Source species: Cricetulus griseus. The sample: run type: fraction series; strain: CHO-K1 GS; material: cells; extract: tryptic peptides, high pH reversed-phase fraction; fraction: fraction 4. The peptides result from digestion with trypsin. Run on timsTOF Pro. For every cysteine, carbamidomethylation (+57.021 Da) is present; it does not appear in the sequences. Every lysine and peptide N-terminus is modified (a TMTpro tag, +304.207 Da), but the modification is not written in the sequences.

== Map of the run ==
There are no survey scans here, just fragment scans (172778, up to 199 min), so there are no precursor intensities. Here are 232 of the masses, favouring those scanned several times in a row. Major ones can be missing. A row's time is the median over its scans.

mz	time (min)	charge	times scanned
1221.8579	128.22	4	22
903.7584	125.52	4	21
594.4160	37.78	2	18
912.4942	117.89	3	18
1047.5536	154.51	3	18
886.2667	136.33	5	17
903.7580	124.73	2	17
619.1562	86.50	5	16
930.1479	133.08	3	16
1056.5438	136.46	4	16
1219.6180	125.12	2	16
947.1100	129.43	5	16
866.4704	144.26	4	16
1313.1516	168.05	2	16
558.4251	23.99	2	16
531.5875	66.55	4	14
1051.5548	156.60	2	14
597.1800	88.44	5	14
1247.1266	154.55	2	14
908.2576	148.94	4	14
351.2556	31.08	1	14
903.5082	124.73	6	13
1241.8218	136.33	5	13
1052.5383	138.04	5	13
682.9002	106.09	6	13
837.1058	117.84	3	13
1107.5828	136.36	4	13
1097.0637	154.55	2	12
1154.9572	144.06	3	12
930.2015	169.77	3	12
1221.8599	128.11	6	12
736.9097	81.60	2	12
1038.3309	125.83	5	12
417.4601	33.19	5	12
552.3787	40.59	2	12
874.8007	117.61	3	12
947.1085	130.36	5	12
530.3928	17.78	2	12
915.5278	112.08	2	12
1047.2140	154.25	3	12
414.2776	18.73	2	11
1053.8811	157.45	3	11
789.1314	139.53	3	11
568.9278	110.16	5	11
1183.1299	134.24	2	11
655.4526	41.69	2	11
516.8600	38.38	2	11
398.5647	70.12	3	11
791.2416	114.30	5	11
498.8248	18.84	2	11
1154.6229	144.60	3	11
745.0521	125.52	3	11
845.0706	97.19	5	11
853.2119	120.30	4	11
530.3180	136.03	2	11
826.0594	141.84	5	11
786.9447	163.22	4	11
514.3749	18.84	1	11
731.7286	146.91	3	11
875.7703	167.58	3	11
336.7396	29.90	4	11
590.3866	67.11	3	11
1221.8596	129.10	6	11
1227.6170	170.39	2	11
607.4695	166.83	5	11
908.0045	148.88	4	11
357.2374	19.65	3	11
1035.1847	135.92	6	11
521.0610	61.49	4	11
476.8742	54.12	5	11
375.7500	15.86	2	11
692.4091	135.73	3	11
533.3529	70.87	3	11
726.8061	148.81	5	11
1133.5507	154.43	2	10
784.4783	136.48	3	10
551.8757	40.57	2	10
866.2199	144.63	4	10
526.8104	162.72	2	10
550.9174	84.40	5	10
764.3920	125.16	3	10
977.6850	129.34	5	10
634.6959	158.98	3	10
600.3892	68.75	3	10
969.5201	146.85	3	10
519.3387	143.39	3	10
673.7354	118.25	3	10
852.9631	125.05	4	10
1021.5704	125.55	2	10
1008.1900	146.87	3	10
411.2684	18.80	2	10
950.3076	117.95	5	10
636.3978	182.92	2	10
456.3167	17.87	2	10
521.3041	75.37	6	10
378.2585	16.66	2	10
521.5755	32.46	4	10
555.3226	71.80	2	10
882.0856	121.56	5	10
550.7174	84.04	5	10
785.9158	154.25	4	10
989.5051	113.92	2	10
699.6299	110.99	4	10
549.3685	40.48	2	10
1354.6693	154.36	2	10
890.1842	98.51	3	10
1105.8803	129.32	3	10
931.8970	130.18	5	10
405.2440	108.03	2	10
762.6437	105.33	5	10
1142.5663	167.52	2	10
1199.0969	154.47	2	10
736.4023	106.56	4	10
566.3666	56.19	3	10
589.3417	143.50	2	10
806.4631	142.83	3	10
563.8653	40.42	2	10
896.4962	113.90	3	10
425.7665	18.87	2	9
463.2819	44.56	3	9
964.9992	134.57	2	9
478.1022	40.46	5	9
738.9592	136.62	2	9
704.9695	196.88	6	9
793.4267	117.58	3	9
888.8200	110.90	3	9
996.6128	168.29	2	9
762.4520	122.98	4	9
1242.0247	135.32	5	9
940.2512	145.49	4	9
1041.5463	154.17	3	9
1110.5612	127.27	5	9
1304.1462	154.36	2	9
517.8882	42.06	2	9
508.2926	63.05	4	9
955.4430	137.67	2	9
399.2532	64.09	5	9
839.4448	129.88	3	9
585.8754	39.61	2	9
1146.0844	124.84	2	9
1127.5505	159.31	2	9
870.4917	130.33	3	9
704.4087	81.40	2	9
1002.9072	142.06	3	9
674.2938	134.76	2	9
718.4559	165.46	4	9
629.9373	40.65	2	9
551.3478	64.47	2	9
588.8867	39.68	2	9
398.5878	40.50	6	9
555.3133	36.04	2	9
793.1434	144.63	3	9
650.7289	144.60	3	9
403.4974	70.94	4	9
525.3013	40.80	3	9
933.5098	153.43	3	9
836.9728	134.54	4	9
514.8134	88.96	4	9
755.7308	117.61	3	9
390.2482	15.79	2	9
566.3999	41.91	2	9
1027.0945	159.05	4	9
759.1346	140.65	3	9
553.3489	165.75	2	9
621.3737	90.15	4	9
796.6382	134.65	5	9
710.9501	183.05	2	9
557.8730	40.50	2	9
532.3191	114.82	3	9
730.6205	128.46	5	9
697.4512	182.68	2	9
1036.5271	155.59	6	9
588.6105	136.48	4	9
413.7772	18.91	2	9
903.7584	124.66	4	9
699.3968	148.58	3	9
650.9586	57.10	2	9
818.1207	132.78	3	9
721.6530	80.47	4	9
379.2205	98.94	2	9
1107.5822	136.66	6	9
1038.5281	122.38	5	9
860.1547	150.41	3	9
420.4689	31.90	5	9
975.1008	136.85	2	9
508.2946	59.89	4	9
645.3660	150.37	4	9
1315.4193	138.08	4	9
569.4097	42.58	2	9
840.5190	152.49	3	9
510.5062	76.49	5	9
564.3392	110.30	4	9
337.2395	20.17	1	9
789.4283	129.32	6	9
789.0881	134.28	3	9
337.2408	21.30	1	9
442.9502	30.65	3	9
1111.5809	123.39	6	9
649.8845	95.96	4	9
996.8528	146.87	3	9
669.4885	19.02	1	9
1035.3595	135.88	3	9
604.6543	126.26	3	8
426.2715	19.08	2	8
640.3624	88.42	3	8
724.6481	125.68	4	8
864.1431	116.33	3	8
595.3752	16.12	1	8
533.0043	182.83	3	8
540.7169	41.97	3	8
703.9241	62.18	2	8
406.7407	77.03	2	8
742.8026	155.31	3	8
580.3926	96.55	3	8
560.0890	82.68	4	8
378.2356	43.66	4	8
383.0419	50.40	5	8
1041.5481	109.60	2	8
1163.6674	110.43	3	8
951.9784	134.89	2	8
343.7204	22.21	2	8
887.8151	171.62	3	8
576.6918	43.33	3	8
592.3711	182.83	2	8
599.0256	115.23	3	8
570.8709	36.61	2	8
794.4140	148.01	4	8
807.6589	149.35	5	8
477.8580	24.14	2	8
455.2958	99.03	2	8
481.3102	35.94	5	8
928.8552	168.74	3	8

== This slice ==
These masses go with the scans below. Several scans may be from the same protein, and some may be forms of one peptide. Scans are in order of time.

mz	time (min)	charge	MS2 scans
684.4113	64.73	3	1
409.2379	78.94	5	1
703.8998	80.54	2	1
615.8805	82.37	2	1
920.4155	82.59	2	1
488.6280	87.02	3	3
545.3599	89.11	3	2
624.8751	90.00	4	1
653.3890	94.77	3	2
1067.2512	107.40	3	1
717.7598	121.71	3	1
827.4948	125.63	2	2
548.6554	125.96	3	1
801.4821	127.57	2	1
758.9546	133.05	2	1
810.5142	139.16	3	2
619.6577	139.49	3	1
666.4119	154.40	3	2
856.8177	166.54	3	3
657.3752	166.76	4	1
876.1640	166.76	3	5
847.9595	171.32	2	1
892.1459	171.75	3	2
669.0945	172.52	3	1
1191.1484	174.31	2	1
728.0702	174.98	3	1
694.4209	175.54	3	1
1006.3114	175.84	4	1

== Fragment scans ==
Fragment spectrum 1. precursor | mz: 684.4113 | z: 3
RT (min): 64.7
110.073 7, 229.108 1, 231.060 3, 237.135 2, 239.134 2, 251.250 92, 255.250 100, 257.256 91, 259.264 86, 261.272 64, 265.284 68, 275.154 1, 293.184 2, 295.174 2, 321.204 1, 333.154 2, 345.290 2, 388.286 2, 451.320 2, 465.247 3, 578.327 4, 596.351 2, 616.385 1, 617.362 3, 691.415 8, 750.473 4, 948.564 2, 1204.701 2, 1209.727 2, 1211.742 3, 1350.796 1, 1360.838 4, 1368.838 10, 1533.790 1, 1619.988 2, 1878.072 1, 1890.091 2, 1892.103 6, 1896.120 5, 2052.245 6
Plausible peptides:
- CIIPNHEKK (fairly high)
Source protein: Myosin-9 (Myh9, A0A3L7I2J9)
Matched peaks: y1 = 451.320; y6 = 1360.838; b1 = 465.247; b2 = 578.327; b3 = 691.415; imm H = 110.073

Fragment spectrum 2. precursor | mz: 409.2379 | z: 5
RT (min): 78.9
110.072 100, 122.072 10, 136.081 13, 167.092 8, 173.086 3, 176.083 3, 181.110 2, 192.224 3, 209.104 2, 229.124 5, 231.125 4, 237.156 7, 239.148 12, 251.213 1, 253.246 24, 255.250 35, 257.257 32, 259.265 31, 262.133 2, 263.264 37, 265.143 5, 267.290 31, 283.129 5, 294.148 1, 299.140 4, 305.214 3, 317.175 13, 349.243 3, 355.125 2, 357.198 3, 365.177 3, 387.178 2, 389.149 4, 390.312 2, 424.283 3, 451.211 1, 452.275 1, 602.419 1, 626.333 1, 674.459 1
Plausible peptides:
- IIAAHEVGHALGLGHSR (low)
Source protein: Matrix metalloproteinase-19 (Mmp19, G3HRK9), if the peptide is right
Matched peaks: y6 = 626.333; b3 = 602.419; imm H = 110.072; cleaved tag = 305.214

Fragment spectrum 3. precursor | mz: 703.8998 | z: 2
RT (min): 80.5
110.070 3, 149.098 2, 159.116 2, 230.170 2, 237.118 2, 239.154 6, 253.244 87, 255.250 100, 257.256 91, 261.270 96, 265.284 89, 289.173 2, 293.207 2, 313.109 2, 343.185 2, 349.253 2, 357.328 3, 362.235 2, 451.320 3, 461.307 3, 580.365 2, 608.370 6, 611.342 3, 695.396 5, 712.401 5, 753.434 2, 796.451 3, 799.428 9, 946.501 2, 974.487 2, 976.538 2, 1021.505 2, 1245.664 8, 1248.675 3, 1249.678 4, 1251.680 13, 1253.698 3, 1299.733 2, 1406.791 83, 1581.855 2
Plausible peptides:
- GVFSTCK (fairly high)
Source protein: N-alpha-acetyltransferase 25, NatB auxiliary subunit (Naa25, G3H283)
Matched peaks: y1 = 451.320; y2 = 611.342; y3 = 712.401; y4 = 799.428; y5 = 946.501; b1 = 362.235; b2 = 461.307; b3 = 608.370; b4 = 695.396; b5 = 796.451; parent = 1406.791

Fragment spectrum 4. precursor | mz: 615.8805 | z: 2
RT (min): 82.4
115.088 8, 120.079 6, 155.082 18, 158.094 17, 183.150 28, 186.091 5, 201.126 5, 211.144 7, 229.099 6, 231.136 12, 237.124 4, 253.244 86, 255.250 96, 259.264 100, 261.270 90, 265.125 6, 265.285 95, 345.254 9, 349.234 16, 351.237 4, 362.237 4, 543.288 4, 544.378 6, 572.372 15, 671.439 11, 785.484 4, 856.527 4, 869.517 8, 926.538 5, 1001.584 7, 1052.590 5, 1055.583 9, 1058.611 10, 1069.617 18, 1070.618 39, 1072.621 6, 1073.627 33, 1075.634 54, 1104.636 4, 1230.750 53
Plausible peptides:
- GPLVNASLR (fairly high)
Source protein: Protein arginine N-methyltransferase 5 (Prmt5, A0A8C2M5Z9)
Matched peaks: y8 = 869.517; b1 = 362.237; b3 = 572.372; b4 = 671.439; b5 = 785.484; b6 = 856.527; y1-NH3 = 158.094; y5-NH3 = 543.288; b7-NH3 = 926.538; a3 = 544.378; parent = 1230.750

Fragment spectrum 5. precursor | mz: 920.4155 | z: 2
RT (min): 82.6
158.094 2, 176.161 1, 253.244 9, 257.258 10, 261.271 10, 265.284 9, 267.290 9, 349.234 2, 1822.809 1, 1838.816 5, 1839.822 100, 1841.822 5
Plausible peptides:
- FFSSGCCQCQVR (low)
Source protein: N-alpha-acetyltransferase 25, NatB auxiliary subunit (Naa25, G3H283), if the peptide is right
Matched peaks: y1-NH3 = 158.094; parent = 1839.822

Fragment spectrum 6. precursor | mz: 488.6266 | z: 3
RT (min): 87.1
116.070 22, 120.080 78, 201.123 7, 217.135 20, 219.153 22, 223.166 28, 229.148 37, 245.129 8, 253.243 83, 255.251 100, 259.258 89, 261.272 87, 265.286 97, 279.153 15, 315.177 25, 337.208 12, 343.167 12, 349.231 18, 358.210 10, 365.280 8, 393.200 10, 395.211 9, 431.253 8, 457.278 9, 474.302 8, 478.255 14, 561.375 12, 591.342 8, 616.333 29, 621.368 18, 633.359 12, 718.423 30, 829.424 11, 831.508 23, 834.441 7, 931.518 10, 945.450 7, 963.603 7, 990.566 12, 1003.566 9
Plausible peptides:
- RGDLPFVVTR (high)
Source protein: Myosin-9 (Myh9, A0A3L7I2J9)
Matched peaks: y4 = 474.302; y5 = 621.368; y6 = 718.423; y7 = 831.508; y9 = 1003.566; b3 = 633.359; b6 = 990.566; y3-NH3 = 358.210; y4-NH3 = 457.278; b3-NH3 = 616.333; imm F = 120.080

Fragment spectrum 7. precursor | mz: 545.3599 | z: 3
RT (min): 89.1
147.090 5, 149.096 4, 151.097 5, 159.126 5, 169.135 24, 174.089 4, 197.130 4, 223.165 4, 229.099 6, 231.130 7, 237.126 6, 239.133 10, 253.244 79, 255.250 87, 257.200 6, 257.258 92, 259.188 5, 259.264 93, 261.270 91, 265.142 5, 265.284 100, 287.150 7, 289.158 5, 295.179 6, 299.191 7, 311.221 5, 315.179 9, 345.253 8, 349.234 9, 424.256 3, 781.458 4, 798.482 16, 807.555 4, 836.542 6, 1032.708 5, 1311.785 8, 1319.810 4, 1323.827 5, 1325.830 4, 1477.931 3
Plausible peptides:
- VKPVLNSIR (medium)
- KVPVTRIGR (very low)
The fragments do not clearly separate these candidates.
Source protein: Myosin-9 (Myh9, A0A3L7I2J9), if the peptide is right
Matched peaks under the best match: y7 = 798.482; b4 = 1032.708; y7-NH3 = 781.458

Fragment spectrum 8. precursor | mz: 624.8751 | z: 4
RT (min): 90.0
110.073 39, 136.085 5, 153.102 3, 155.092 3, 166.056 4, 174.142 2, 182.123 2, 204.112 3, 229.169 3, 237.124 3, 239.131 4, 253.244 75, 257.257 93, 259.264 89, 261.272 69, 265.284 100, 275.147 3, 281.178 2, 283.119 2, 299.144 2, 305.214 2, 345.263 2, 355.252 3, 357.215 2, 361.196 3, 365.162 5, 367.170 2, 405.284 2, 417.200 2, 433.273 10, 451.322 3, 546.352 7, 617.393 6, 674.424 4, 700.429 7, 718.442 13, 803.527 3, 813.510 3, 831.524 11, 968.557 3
Plausible peptides:
- QIATLHAQVTDMKK (fairly high)
Source protein: Myosin-9 (Myh9, A0A3L7I2J9)
Matched peaks: y1 = 451.322; b1 = 433.273; b2 = 546.352; b3 = 617.393; b4 = 718.442; b5 = 831.524; b4-H2O = 700.429; b5-H2O = 813.510; a5 = 803.527; imm H = 110.073; cleaved tag = 305.214

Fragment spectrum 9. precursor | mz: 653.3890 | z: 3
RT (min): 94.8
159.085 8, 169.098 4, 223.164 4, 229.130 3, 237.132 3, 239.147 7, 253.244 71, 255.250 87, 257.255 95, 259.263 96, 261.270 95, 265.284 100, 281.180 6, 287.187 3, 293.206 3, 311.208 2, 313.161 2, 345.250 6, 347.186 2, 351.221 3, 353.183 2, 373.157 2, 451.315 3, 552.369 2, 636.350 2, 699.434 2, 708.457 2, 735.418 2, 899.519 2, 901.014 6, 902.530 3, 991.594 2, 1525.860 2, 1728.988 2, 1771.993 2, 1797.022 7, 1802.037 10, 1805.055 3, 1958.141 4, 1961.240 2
Plausible peptides:
- TETVRPASIFTK (fairly high)
Source protein: Carnitine O-palmitoyltransferase 2, mitochondrial (Cpt2, G3GTN3)
Matched peaks: y1 = 451.315; y2 = 552.369; y3 = 699.434; b3 = 636.350; b4 = 735.418; parent = 1958.141

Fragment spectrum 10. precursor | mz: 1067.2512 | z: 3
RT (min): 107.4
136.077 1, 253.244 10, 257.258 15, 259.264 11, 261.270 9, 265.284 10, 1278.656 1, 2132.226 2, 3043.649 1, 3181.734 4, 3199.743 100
Plausible peptides:
- QTTVSNSQQAYQEAFEISKK (low)
Source protein: 14-3-3 protein beta/alpha (Ywhab, A0A8C2MRH7), if the peptide is right
Matched peaks: b9 = 1278.656; parent = 3199.743; imm Y = 136.077

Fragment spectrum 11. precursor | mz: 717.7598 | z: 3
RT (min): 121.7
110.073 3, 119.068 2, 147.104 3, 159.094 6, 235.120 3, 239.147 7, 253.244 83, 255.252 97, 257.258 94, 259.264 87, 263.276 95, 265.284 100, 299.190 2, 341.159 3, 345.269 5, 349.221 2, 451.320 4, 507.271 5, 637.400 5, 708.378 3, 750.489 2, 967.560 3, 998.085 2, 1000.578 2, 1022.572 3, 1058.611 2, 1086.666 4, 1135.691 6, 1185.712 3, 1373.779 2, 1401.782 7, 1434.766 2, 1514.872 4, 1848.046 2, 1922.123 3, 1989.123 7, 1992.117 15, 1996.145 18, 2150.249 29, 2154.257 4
Plausible peptides:
- SDKFVSELWK (medium)
Source protein: Myosin-9 (Myh9, A0A3L7I2J9), if the peptide is right
Matched peaks: y1 = 451.320; y2 = 637.400; y3 = 750.489; b2 = 507.271; b5 = 1185.712; b7 = 1401.782; b8 = 1514.872; imm W = 159.094

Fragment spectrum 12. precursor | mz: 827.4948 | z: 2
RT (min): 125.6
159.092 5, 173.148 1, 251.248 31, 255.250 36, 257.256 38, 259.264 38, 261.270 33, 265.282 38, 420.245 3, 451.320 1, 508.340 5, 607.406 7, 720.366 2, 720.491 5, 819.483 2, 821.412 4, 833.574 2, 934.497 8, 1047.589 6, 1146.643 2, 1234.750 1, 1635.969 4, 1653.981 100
Plausible peptides:
- DWNTLIVGK (fairly high)
Source protein: Protein arginine N-methyltransferase 5 (Prmt5, A0A8C2M5Z9)
Matched peaks: y1 = 451.320; y2 = 508.340; y3 = 607.406; y4 = 720.491; y5 = 833.574; y8 = 1234.750; b1 = 420.245; b3 = 720.366; b4 = 821.412; b5 = 934.497; b6 = 1047.589; b7 = 1146.643; parent = 1653.981; imm W = 159.092

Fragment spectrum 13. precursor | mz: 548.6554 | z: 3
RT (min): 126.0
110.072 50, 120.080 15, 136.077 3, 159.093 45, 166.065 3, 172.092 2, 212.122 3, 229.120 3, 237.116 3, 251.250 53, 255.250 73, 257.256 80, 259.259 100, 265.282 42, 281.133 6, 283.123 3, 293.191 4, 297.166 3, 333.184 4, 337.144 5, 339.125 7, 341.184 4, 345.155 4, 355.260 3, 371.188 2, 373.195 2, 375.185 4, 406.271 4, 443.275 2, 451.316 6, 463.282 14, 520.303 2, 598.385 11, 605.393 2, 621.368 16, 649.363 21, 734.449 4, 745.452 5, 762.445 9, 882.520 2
Plausible peptides:
- TGWIHFFK (high)
Source protein: Matrix metalloproteinase-19 (Mmp19, G3HRK9)
Matched peaks: y1 = 451.316; y2 = 598.385; y3 = 745.452; y4 = 882.520; b2 = 463.282; b3 = 649.363; b4 = 762.445; a3 = 621.368; a4 = 734.449; imm H = 110.072; imm F = 120.080; imm W = 159.093

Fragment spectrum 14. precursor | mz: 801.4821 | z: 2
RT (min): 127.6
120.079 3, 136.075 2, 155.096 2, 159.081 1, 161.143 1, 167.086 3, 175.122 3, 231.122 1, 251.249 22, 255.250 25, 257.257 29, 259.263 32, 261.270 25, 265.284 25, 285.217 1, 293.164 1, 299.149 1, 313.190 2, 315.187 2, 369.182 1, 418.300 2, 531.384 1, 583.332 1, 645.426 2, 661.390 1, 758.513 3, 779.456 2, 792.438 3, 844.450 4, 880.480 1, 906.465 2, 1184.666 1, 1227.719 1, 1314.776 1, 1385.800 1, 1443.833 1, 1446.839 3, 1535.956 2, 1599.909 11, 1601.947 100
Plausible peptides:
- ILNLPSTLSPSR (medium)
Source protein: Matrix metalloproteinase-19 (Mmp19, G3HRK9), if the peptide is right
Matched peaks: y1 = 175.122; y8 = 844.450; y11 = 1184.666; b1 = 418.300; b2 = 531.384; b3 = 645.426; b4 = 758.513

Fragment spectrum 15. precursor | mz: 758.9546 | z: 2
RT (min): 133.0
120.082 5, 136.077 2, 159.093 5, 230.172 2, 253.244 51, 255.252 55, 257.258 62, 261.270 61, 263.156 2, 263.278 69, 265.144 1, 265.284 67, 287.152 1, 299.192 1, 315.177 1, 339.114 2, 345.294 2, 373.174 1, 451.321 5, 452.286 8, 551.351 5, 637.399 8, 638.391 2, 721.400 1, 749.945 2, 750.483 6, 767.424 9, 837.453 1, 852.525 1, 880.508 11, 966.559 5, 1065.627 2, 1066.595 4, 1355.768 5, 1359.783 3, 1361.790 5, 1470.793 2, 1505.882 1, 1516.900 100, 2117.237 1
Plausible peptides:
- FVSELWK (fairly high)
Source protein: Myosin-9 (Myh9, A0A3L7I2J9)
Matched peaks: y1 = 451.321; y2 = 637.399; y3 = 750.483; y5 = 966.559; y6 = 1065.627; b1 = 452.286; b2 = 551.351; b3 = 638.391; b4 = 767.424; b5 = 880.508; b6 = 1066.595; parent-H2O²⁺ = 749.945; parent = 1516.900; imm F = 120.082; imm W = 159.093

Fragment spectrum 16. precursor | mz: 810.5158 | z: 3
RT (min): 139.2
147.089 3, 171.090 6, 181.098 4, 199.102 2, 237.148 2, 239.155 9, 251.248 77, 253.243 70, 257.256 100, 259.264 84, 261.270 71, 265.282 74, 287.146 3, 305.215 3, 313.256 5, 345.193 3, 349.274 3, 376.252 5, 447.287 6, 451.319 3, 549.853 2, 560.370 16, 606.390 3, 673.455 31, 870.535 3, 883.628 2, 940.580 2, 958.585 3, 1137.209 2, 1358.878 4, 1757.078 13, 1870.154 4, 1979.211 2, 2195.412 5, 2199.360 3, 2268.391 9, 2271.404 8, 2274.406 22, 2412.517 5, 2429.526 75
Plausible peptides:
- AAILPTSIFLTNKK (fairly high)
Source protein: Protein arginine N-methyltransferase 5 (Prmt5, A0A8C2M5Z9)
Matched peaks: y1 = 451.319; y2 = 883.628; y4²⁺ = 549.853; y10 = 1757.078; y11 = 1870.154; b1 = 376.252; b2 = 447.287; b3 = 560.370; b4 = 673.455; b7 = 958.585; b13 = 1979.211; y10-NH3²⁺ = 870.535; b7-H2O = 940.580; parent = 2429.526; cleaved tag = 305.215

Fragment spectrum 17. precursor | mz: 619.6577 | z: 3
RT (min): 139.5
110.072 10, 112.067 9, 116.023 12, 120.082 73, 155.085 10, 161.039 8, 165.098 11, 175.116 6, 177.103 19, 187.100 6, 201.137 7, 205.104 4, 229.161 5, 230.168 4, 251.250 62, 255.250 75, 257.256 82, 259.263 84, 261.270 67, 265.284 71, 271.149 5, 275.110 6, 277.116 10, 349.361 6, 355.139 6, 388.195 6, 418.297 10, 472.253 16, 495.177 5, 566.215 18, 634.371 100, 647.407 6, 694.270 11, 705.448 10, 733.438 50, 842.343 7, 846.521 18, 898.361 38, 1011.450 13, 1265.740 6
Plausible peptides:
- ITDVIIGFQACCR (high)
Source protein: Myosin-9 (Myh9, A0A3L7I2J9)
Matched peaks: y1 = 175.116; y3 = 495.177; y4 = 566.215; y5 = 694.270; y7 = 898.361; y8 = 1011.450; b1 = 418.297; b3 = 634.371; b4 = 733.438; b5 = 846.521; a4 = 705.448; imm F = 120.082

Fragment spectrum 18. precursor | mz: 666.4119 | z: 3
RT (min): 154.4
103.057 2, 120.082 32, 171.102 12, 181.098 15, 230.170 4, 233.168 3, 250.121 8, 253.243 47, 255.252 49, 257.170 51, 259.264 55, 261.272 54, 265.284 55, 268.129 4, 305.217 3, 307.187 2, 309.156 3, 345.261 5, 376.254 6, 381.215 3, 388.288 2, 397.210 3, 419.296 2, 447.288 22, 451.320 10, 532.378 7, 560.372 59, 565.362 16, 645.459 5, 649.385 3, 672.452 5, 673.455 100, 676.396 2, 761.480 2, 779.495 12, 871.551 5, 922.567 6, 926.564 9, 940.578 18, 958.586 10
Compared with scan 16, this peptide measures about 432.31 Da lighter. Recurring here: scan 16's b1, b2, b3, b4, b7 and y1.
Plausible peptides:
- AAILPTSIFLTNK (high)
Source protein: Protein arginine N-methyltransferase 5 (Prmt5, A0A8C2M5Z9)
Matched peaks: y1 = 451.320; y2 = 565.362; y4 = 779.495; y5 = 926.564; b1 = 376.254; b2 = 447.288; b3 = 560.372; b4 = 673.455; b6 = 871.551; b7 = 958.586; y3-NH3 = 649.385; y4-H2O = 761.480; b7-H2O = 940.578; a2 = 419.296; a3 = 532.378; a4 = 645.459; imm F = 120.082

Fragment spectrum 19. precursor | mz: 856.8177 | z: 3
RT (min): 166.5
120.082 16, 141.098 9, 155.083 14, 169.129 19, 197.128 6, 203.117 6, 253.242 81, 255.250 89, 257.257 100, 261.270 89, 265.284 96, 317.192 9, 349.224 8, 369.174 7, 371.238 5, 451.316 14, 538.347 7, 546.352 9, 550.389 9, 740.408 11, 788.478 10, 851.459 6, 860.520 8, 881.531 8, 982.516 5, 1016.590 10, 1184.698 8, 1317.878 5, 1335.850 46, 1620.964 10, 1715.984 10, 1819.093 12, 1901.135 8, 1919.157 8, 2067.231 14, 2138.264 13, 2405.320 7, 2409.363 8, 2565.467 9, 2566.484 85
Plausible peptides:
- LQLELDSVTGLLNQSDSK (fairly high)
Source protein: Myosin-9 (Myh9, A0A3L7I2J9)
Matched peaks: y1 = 451.316; y2 = 538.347; y4 = 740.408; y6 = 982.516; b2 = 546.352; b4 = 788.478; b6 = 1016.590

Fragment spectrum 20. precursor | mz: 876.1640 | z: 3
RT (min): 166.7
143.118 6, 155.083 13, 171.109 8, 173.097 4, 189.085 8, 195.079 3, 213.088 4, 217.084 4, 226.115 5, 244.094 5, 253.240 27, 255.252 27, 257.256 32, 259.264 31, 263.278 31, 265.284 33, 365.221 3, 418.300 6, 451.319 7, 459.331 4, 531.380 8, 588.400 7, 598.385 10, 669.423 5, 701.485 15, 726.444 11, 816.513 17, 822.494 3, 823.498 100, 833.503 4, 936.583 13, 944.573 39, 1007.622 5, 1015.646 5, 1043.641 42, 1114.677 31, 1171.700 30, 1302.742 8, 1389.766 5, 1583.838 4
Plausible peptides:
- IIGLDQVAGMSETALPGAFK (high)
Source protein: Myosin-9 (Myh9, A0A3L7I2J9)
Matched peaks: y1 = 451.319; y2 = 598.385; y3 = 669.423; y4 = 726.444; y5 = 823.498; y6 = 936.583; y7 = 1007.622; y13 = 1583.838; b1 = 418.300; b2 = 531.380; b3 = 588.400; b4 = 701.485; b5 = 816.513; b6 = 944.573; b7 = 1043.641; b8 = 1114.677; b9 = 1171.700; b10 = 1302.742; b11 = 1389.766; a7 = 1015.646; internal PG = 155.083; internal DQ = 244.094

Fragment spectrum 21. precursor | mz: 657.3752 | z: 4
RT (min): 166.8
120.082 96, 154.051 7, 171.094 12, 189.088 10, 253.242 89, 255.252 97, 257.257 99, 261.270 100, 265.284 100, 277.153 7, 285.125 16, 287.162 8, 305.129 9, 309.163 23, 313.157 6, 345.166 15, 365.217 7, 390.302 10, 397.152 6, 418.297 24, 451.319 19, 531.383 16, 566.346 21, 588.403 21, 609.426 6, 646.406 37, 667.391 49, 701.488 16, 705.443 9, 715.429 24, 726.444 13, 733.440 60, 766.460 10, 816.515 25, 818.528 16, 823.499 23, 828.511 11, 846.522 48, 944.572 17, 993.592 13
Same neutral mass as scan 20, at another charge and at about the same time. Recurring here: scan 20's b2, b3, b4, b5, b6, y1, y4 and y5.
Plausible peptides:
- IIGLDQVAGMSETALPGAFK (fairly high)
Source protein: Myosin-9 (Myh9, A0A3L7I2J9)
Matched peaks: y1 = 451.319; y4 = 726.444; y5 = 823.499; b1 = 418.297; b2 = 531.383; b3 = 588.403; b4 = 701.488; b5 = 816.515; b6 = 944.572; a1 = 390.302; imm F = 120.082

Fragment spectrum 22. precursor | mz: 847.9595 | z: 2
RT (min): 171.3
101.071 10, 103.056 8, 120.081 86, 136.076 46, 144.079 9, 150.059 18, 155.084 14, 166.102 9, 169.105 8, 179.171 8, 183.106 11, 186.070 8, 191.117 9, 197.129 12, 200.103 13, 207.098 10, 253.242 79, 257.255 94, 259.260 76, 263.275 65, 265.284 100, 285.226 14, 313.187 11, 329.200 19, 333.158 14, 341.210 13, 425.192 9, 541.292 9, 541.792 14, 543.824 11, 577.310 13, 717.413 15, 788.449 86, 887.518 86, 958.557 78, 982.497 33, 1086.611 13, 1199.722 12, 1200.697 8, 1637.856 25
Plausible peptides:
- LSPDAVAQLAFQM (high)
Source protein: Carnitine O-palmitoyltransferase 2, mitochondrial (Cpt2, G3GTN3)
Matched peaks: y1 = 150.059; b4 = 717.413; b5 = 788.449; b6 = 887.518; b7 = 958.557; b8 = 1086.611; internal AQL = 313.187; imm Q = 101.071; imm F = 120.081

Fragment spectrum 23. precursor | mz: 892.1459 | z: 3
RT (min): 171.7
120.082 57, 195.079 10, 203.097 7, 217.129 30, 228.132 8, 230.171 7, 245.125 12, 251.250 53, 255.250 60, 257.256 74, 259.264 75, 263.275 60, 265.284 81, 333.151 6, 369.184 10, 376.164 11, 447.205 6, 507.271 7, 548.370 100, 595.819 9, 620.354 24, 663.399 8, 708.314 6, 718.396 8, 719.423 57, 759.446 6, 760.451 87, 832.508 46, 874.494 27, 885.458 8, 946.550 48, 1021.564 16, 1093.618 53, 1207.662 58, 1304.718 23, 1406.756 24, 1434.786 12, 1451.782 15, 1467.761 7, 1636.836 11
Plausible peptides:
- DSIVLNFNPFMAFNPDPK (high)
Source protein: Carnitine O-palmitoyltransferase 2, mitochondrial (Cpt2, G3GTN3)
Matched peaks: y2 = 548.370; y3 = 663.399; y4 = 760.451; y5 = 874.494; y6 = 1021.564; y10 = 1467.761; b2 = 507.271; b3 = 620.354; b4 = 719.423; b5 = 832.508; b6 = 946.550; b7 = 1093.618; b8 = 1207.662; b9 = 1304.718; b10 = 1451.782; b12-NH3 = 1636.836; internal LN = 228.132; internal PFMA = 447.205; internal PFMAFN = 708.314; imm F = 120.082

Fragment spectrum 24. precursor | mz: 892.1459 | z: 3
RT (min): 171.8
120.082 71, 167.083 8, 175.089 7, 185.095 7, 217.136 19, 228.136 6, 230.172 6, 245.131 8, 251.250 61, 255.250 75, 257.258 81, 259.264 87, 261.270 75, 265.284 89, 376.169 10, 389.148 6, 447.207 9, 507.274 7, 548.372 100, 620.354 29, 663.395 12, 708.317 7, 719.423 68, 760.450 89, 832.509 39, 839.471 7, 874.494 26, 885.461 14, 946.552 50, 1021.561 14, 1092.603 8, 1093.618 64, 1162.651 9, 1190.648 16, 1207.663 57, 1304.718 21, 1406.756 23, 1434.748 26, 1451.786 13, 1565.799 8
The same precursor as scan 23 and at about the same time. Shared peaks include that scan's b8, b9, b10, y2, y3, y4, y5 and y6.
Plausible peptides:
- DSIVLNFNPFMAFNPDPK (high)
Source protein: Carnitine O-palmitoyltransferase 2, mitochondrial (Cpt2, G3GTN3)
Matched peaks: y2 = 548.372; y3 = 663.395; y4 = 760.450; y5 = 874.494; y6 = 1021.561; y7 = 1092.603; b2 = 507.274; b3 = 620.354; b4 = 719.423; b5 = 832.509; b6 = 946.552; b7 = 1093.618; b8 = 1207.663; b9 = 1304.718; b10 = 1451.786; b8-NH3 = 1190.648; b10-NH3 = 1434.748; b11-NH3 = 1565.799; internal LN = 228.136; internal PFM = 376.169; internal PFMA = 447.207; internal PFMAFN = 708.317; imm F = 120.082

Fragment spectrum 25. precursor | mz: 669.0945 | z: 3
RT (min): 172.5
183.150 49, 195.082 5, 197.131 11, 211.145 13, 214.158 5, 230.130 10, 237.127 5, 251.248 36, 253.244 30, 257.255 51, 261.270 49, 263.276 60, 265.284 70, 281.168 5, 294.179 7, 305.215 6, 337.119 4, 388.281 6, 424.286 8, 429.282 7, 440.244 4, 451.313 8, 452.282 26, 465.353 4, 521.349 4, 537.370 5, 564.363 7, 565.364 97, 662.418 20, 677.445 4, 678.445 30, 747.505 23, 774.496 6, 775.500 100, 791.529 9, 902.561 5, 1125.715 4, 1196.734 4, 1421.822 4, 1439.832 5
Plausible peptides:
- FLPLPLTQLLNK (high)
Source protein: All-trans-retinol 13,14-reductase (I79_012883, G3HPZ7)
Matched peaks: y3 = 678.445; y4 = 791.529; b1 = 452.282; b2 = 565.364; b3 = 662.418; b4 = 775.500; y4-NH3 = 774.496; y5-NH3 = 902.561; b8-H2O = 1196.734; a1 = 424.286; a2 = 537.370; a4 = 747.505; cleaved tag = 305.215

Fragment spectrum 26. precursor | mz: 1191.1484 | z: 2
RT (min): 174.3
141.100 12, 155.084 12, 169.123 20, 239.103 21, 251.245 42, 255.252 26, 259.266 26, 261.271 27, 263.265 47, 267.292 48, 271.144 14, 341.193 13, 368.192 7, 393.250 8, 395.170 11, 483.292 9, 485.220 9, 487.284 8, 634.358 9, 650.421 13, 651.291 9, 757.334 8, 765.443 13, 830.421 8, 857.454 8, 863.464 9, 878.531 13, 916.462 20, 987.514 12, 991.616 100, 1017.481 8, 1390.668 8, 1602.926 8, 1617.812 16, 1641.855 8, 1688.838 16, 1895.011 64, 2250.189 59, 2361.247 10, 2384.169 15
Plausible peptides:
- VFVDLLPAAQCTQFINQL (fairly high)
Source protein: N-alpha-acetyltransferase 25, NatB auxiliary subunit (Naa25, G3H283)
Matched peaks: y4 = 487.284; y5 = 634.358; y7 = 863.464; y12 = 1390.668; b3 = 650.421; b4 = 765.443; b5 = 878.531; b6 = 991.616; b14 = 1895.011; b17 = 2250.189; internal PAAQ = 368.192

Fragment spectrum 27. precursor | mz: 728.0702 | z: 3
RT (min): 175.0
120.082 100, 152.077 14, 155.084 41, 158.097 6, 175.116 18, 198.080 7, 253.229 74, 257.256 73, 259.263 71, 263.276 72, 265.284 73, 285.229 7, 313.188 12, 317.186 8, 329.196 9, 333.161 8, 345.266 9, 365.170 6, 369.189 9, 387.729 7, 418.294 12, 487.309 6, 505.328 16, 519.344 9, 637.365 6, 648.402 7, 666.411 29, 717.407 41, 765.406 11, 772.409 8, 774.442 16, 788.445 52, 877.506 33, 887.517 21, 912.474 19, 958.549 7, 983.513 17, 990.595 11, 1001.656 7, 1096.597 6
Compared with scan 22, the neutral mass is about 487.28 Da heavier. Shared peaks include scan 22's b4, b5, b6 and b7.
Plausible peptides:
- LSPDAVAQLAFQMAFLR (high)
Source protein: Carnitine O-palmitoyltransferase 2, mitochondrial (Cpt2, G3GTN3)
Matched peaks: y1 = 175.116; y6 = 765.406; y7 = 912.474; y8 = 983.513; y9 = 1096.597; b1 = 418.294; b2 = 505.328; b4 = 717.407; b5 = 788.445; b6 = 887.517; b7 = 958.549; internal AQL = 313.188; imm F = 120.082

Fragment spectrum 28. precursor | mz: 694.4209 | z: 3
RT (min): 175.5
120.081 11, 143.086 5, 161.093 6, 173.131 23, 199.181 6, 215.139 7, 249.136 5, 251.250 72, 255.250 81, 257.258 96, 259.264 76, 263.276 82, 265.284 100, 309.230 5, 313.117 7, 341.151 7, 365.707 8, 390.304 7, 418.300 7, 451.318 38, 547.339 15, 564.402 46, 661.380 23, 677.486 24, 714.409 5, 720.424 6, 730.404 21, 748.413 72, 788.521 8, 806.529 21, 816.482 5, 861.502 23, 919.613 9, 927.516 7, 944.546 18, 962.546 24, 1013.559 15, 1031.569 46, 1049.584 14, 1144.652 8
Plausible peptides:
- IENSLTSLLELLK (fairly high)
Source protein: N-alpha-acetyltransferase 25, NatB auxiliary subunit (Naa25, G3H283)
Matched peaks: y1 = 451.318; y2 = 564.402; y3 = 677.486; y4 = 806.529; y5 = 919.613; b1 = 418.300; b2 = 547.339; b3 = 661.380; b4 = 748.413; b5 = 861.502; b6 = 962.546; b7 = 1049.584; y4-H2O = 788.521; b4-H2O = 730.404; b7-H2O = 1031.569; b8-H2O = 1144.652; a1 = 390.304; a4 = 720.424

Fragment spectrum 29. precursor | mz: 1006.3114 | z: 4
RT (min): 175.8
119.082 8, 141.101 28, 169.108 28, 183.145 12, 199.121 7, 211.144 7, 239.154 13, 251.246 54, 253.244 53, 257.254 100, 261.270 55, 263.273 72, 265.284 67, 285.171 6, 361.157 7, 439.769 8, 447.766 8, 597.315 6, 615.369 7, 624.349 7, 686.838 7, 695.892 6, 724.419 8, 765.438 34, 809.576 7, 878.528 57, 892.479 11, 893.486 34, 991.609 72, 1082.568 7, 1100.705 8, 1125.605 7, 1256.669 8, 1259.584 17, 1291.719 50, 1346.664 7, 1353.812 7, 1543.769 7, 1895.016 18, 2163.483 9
Relative to scan 26, the neutral mass is about 1640.93 Da heavier. Shared peaks include that scan's b4, b5, b6 and b14.
Plausible peptides:
- VFVDLLPAAQCTQFINQLLGVVPLSTPTEDK (low)
Source protein: N-alpha-acetyltransferase 25, NatB auxiliary subunit (Naa25, G3H283), if the peptide is right
Matched peaks: y5 = 893.486; y9 = 1291.719; y10²⁺ = 695.892; b4 = 765.438; b5 = 878.528; b6 = 991.609; b14 = 1895.016

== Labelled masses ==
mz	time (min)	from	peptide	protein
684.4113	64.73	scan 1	CIIPNHEKK	Myh9
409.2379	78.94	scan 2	IIAAHEVGHALGLGHSR (uncertain)	Mmp19, if the peptide is right
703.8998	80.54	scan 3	GVFSTCK	Naa25
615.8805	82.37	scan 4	GPLVNASLR	Prmt5
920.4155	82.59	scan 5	FFSSGCCQCQVR (uncertain)	Naa25, if the peptide is right
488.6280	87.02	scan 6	RGDLPFVVTR	Myh9
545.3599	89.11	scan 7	VKPVLNSIR (uncertain)	Myh9, if the peptide is right
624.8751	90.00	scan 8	QIATLHAQVTDMKK	Myh9
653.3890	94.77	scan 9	TETVRPASIFTK	Cpt2
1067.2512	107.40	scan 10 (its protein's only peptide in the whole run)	QTTVSNSQQAYQEAFEISKK (uncertain)	Ywhab, if the peptide is right (rests on one peptide)
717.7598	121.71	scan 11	SDKFVSELWK (uncertain)	Myh9, if the peptide is right
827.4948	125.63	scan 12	DWNTLIVGK	Prmt5
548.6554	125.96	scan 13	TGWIHFFK	Mmp19
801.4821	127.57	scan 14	ILNLPSTLSPSR (uncertain)	Mmp19, if the peptide is right
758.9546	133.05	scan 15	FVSELWK	Myh9
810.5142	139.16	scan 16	AAILPTSIFLTNKK	Prmt5
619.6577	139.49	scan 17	ITDVIIGFQACCR	Myh9
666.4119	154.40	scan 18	AAILPTSIFLTNK	Prmt5
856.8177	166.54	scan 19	LQLELDSVTGLLNQSDSK	Myh9
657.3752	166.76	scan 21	IIGLDQVAGMSETALPGAFK	Myh9
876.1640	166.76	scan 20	IIGLDQVAGMSETALPGAFK	Myh9
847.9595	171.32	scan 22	LSPDAVAQLAFQM	Cpt2
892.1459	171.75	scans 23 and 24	DSIVLNFNPFMAFNPDPK	Cpt2
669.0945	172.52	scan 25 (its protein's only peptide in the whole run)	FLPLPLTQLLNK	All-trans-retinol 13,14-reductase (G3HPZ7) (rests on one peptide)
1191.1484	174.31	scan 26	VFVDLLPAAQCTQFINQL	Naa25
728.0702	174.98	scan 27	LSPDAVAQLAFQMAFLR	Cpt2
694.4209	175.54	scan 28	IENSLTSLLELLK	Naa25
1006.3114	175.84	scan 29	VFVDLLPAAQCTQFINQLLGVVPLSTPTEDK (uncertain)	Naa25, if the peptide is right

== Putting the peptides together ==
- Scans 1, 6, 8, 15, 17, 19, 20 and 21: 7 peptides of Myosin-9 (Myh9, A0A3L7I2J9). These scans cover residues 607-613, 618-637, 671-679, 779-791, 1278-1295, 1358-1371 and 1923-1932 of its 1960 residues. Scans 7 and 11 may belong here too.
- Scans 3, 26 and 28: 3 peptides of N-alpha-acetyltransferase 25, NatB auxiliary subunit (Naa25, G3H283). These scans cover residues 371-388 and 801-820 of its 972 residues. Scans 5 and 29 may belong here too.
- Scans 4, 12, 16 and 18: 4 peptides of Protein arginine N-methyltransferase 5 (Prmt5, A0A8C2M5Z9). These scans cover residues 77-85, 228-241 and 369-377 of its 637 residues.
- Scans 9, 22, 23, 24 and 27: 4 peptides of Carnitine O-palmitoyltransferase 2, mitochondrial (Cpt2, G3GTN3). These scans cover residues 126-143, 462-478 and 500-511 of its 659 residues.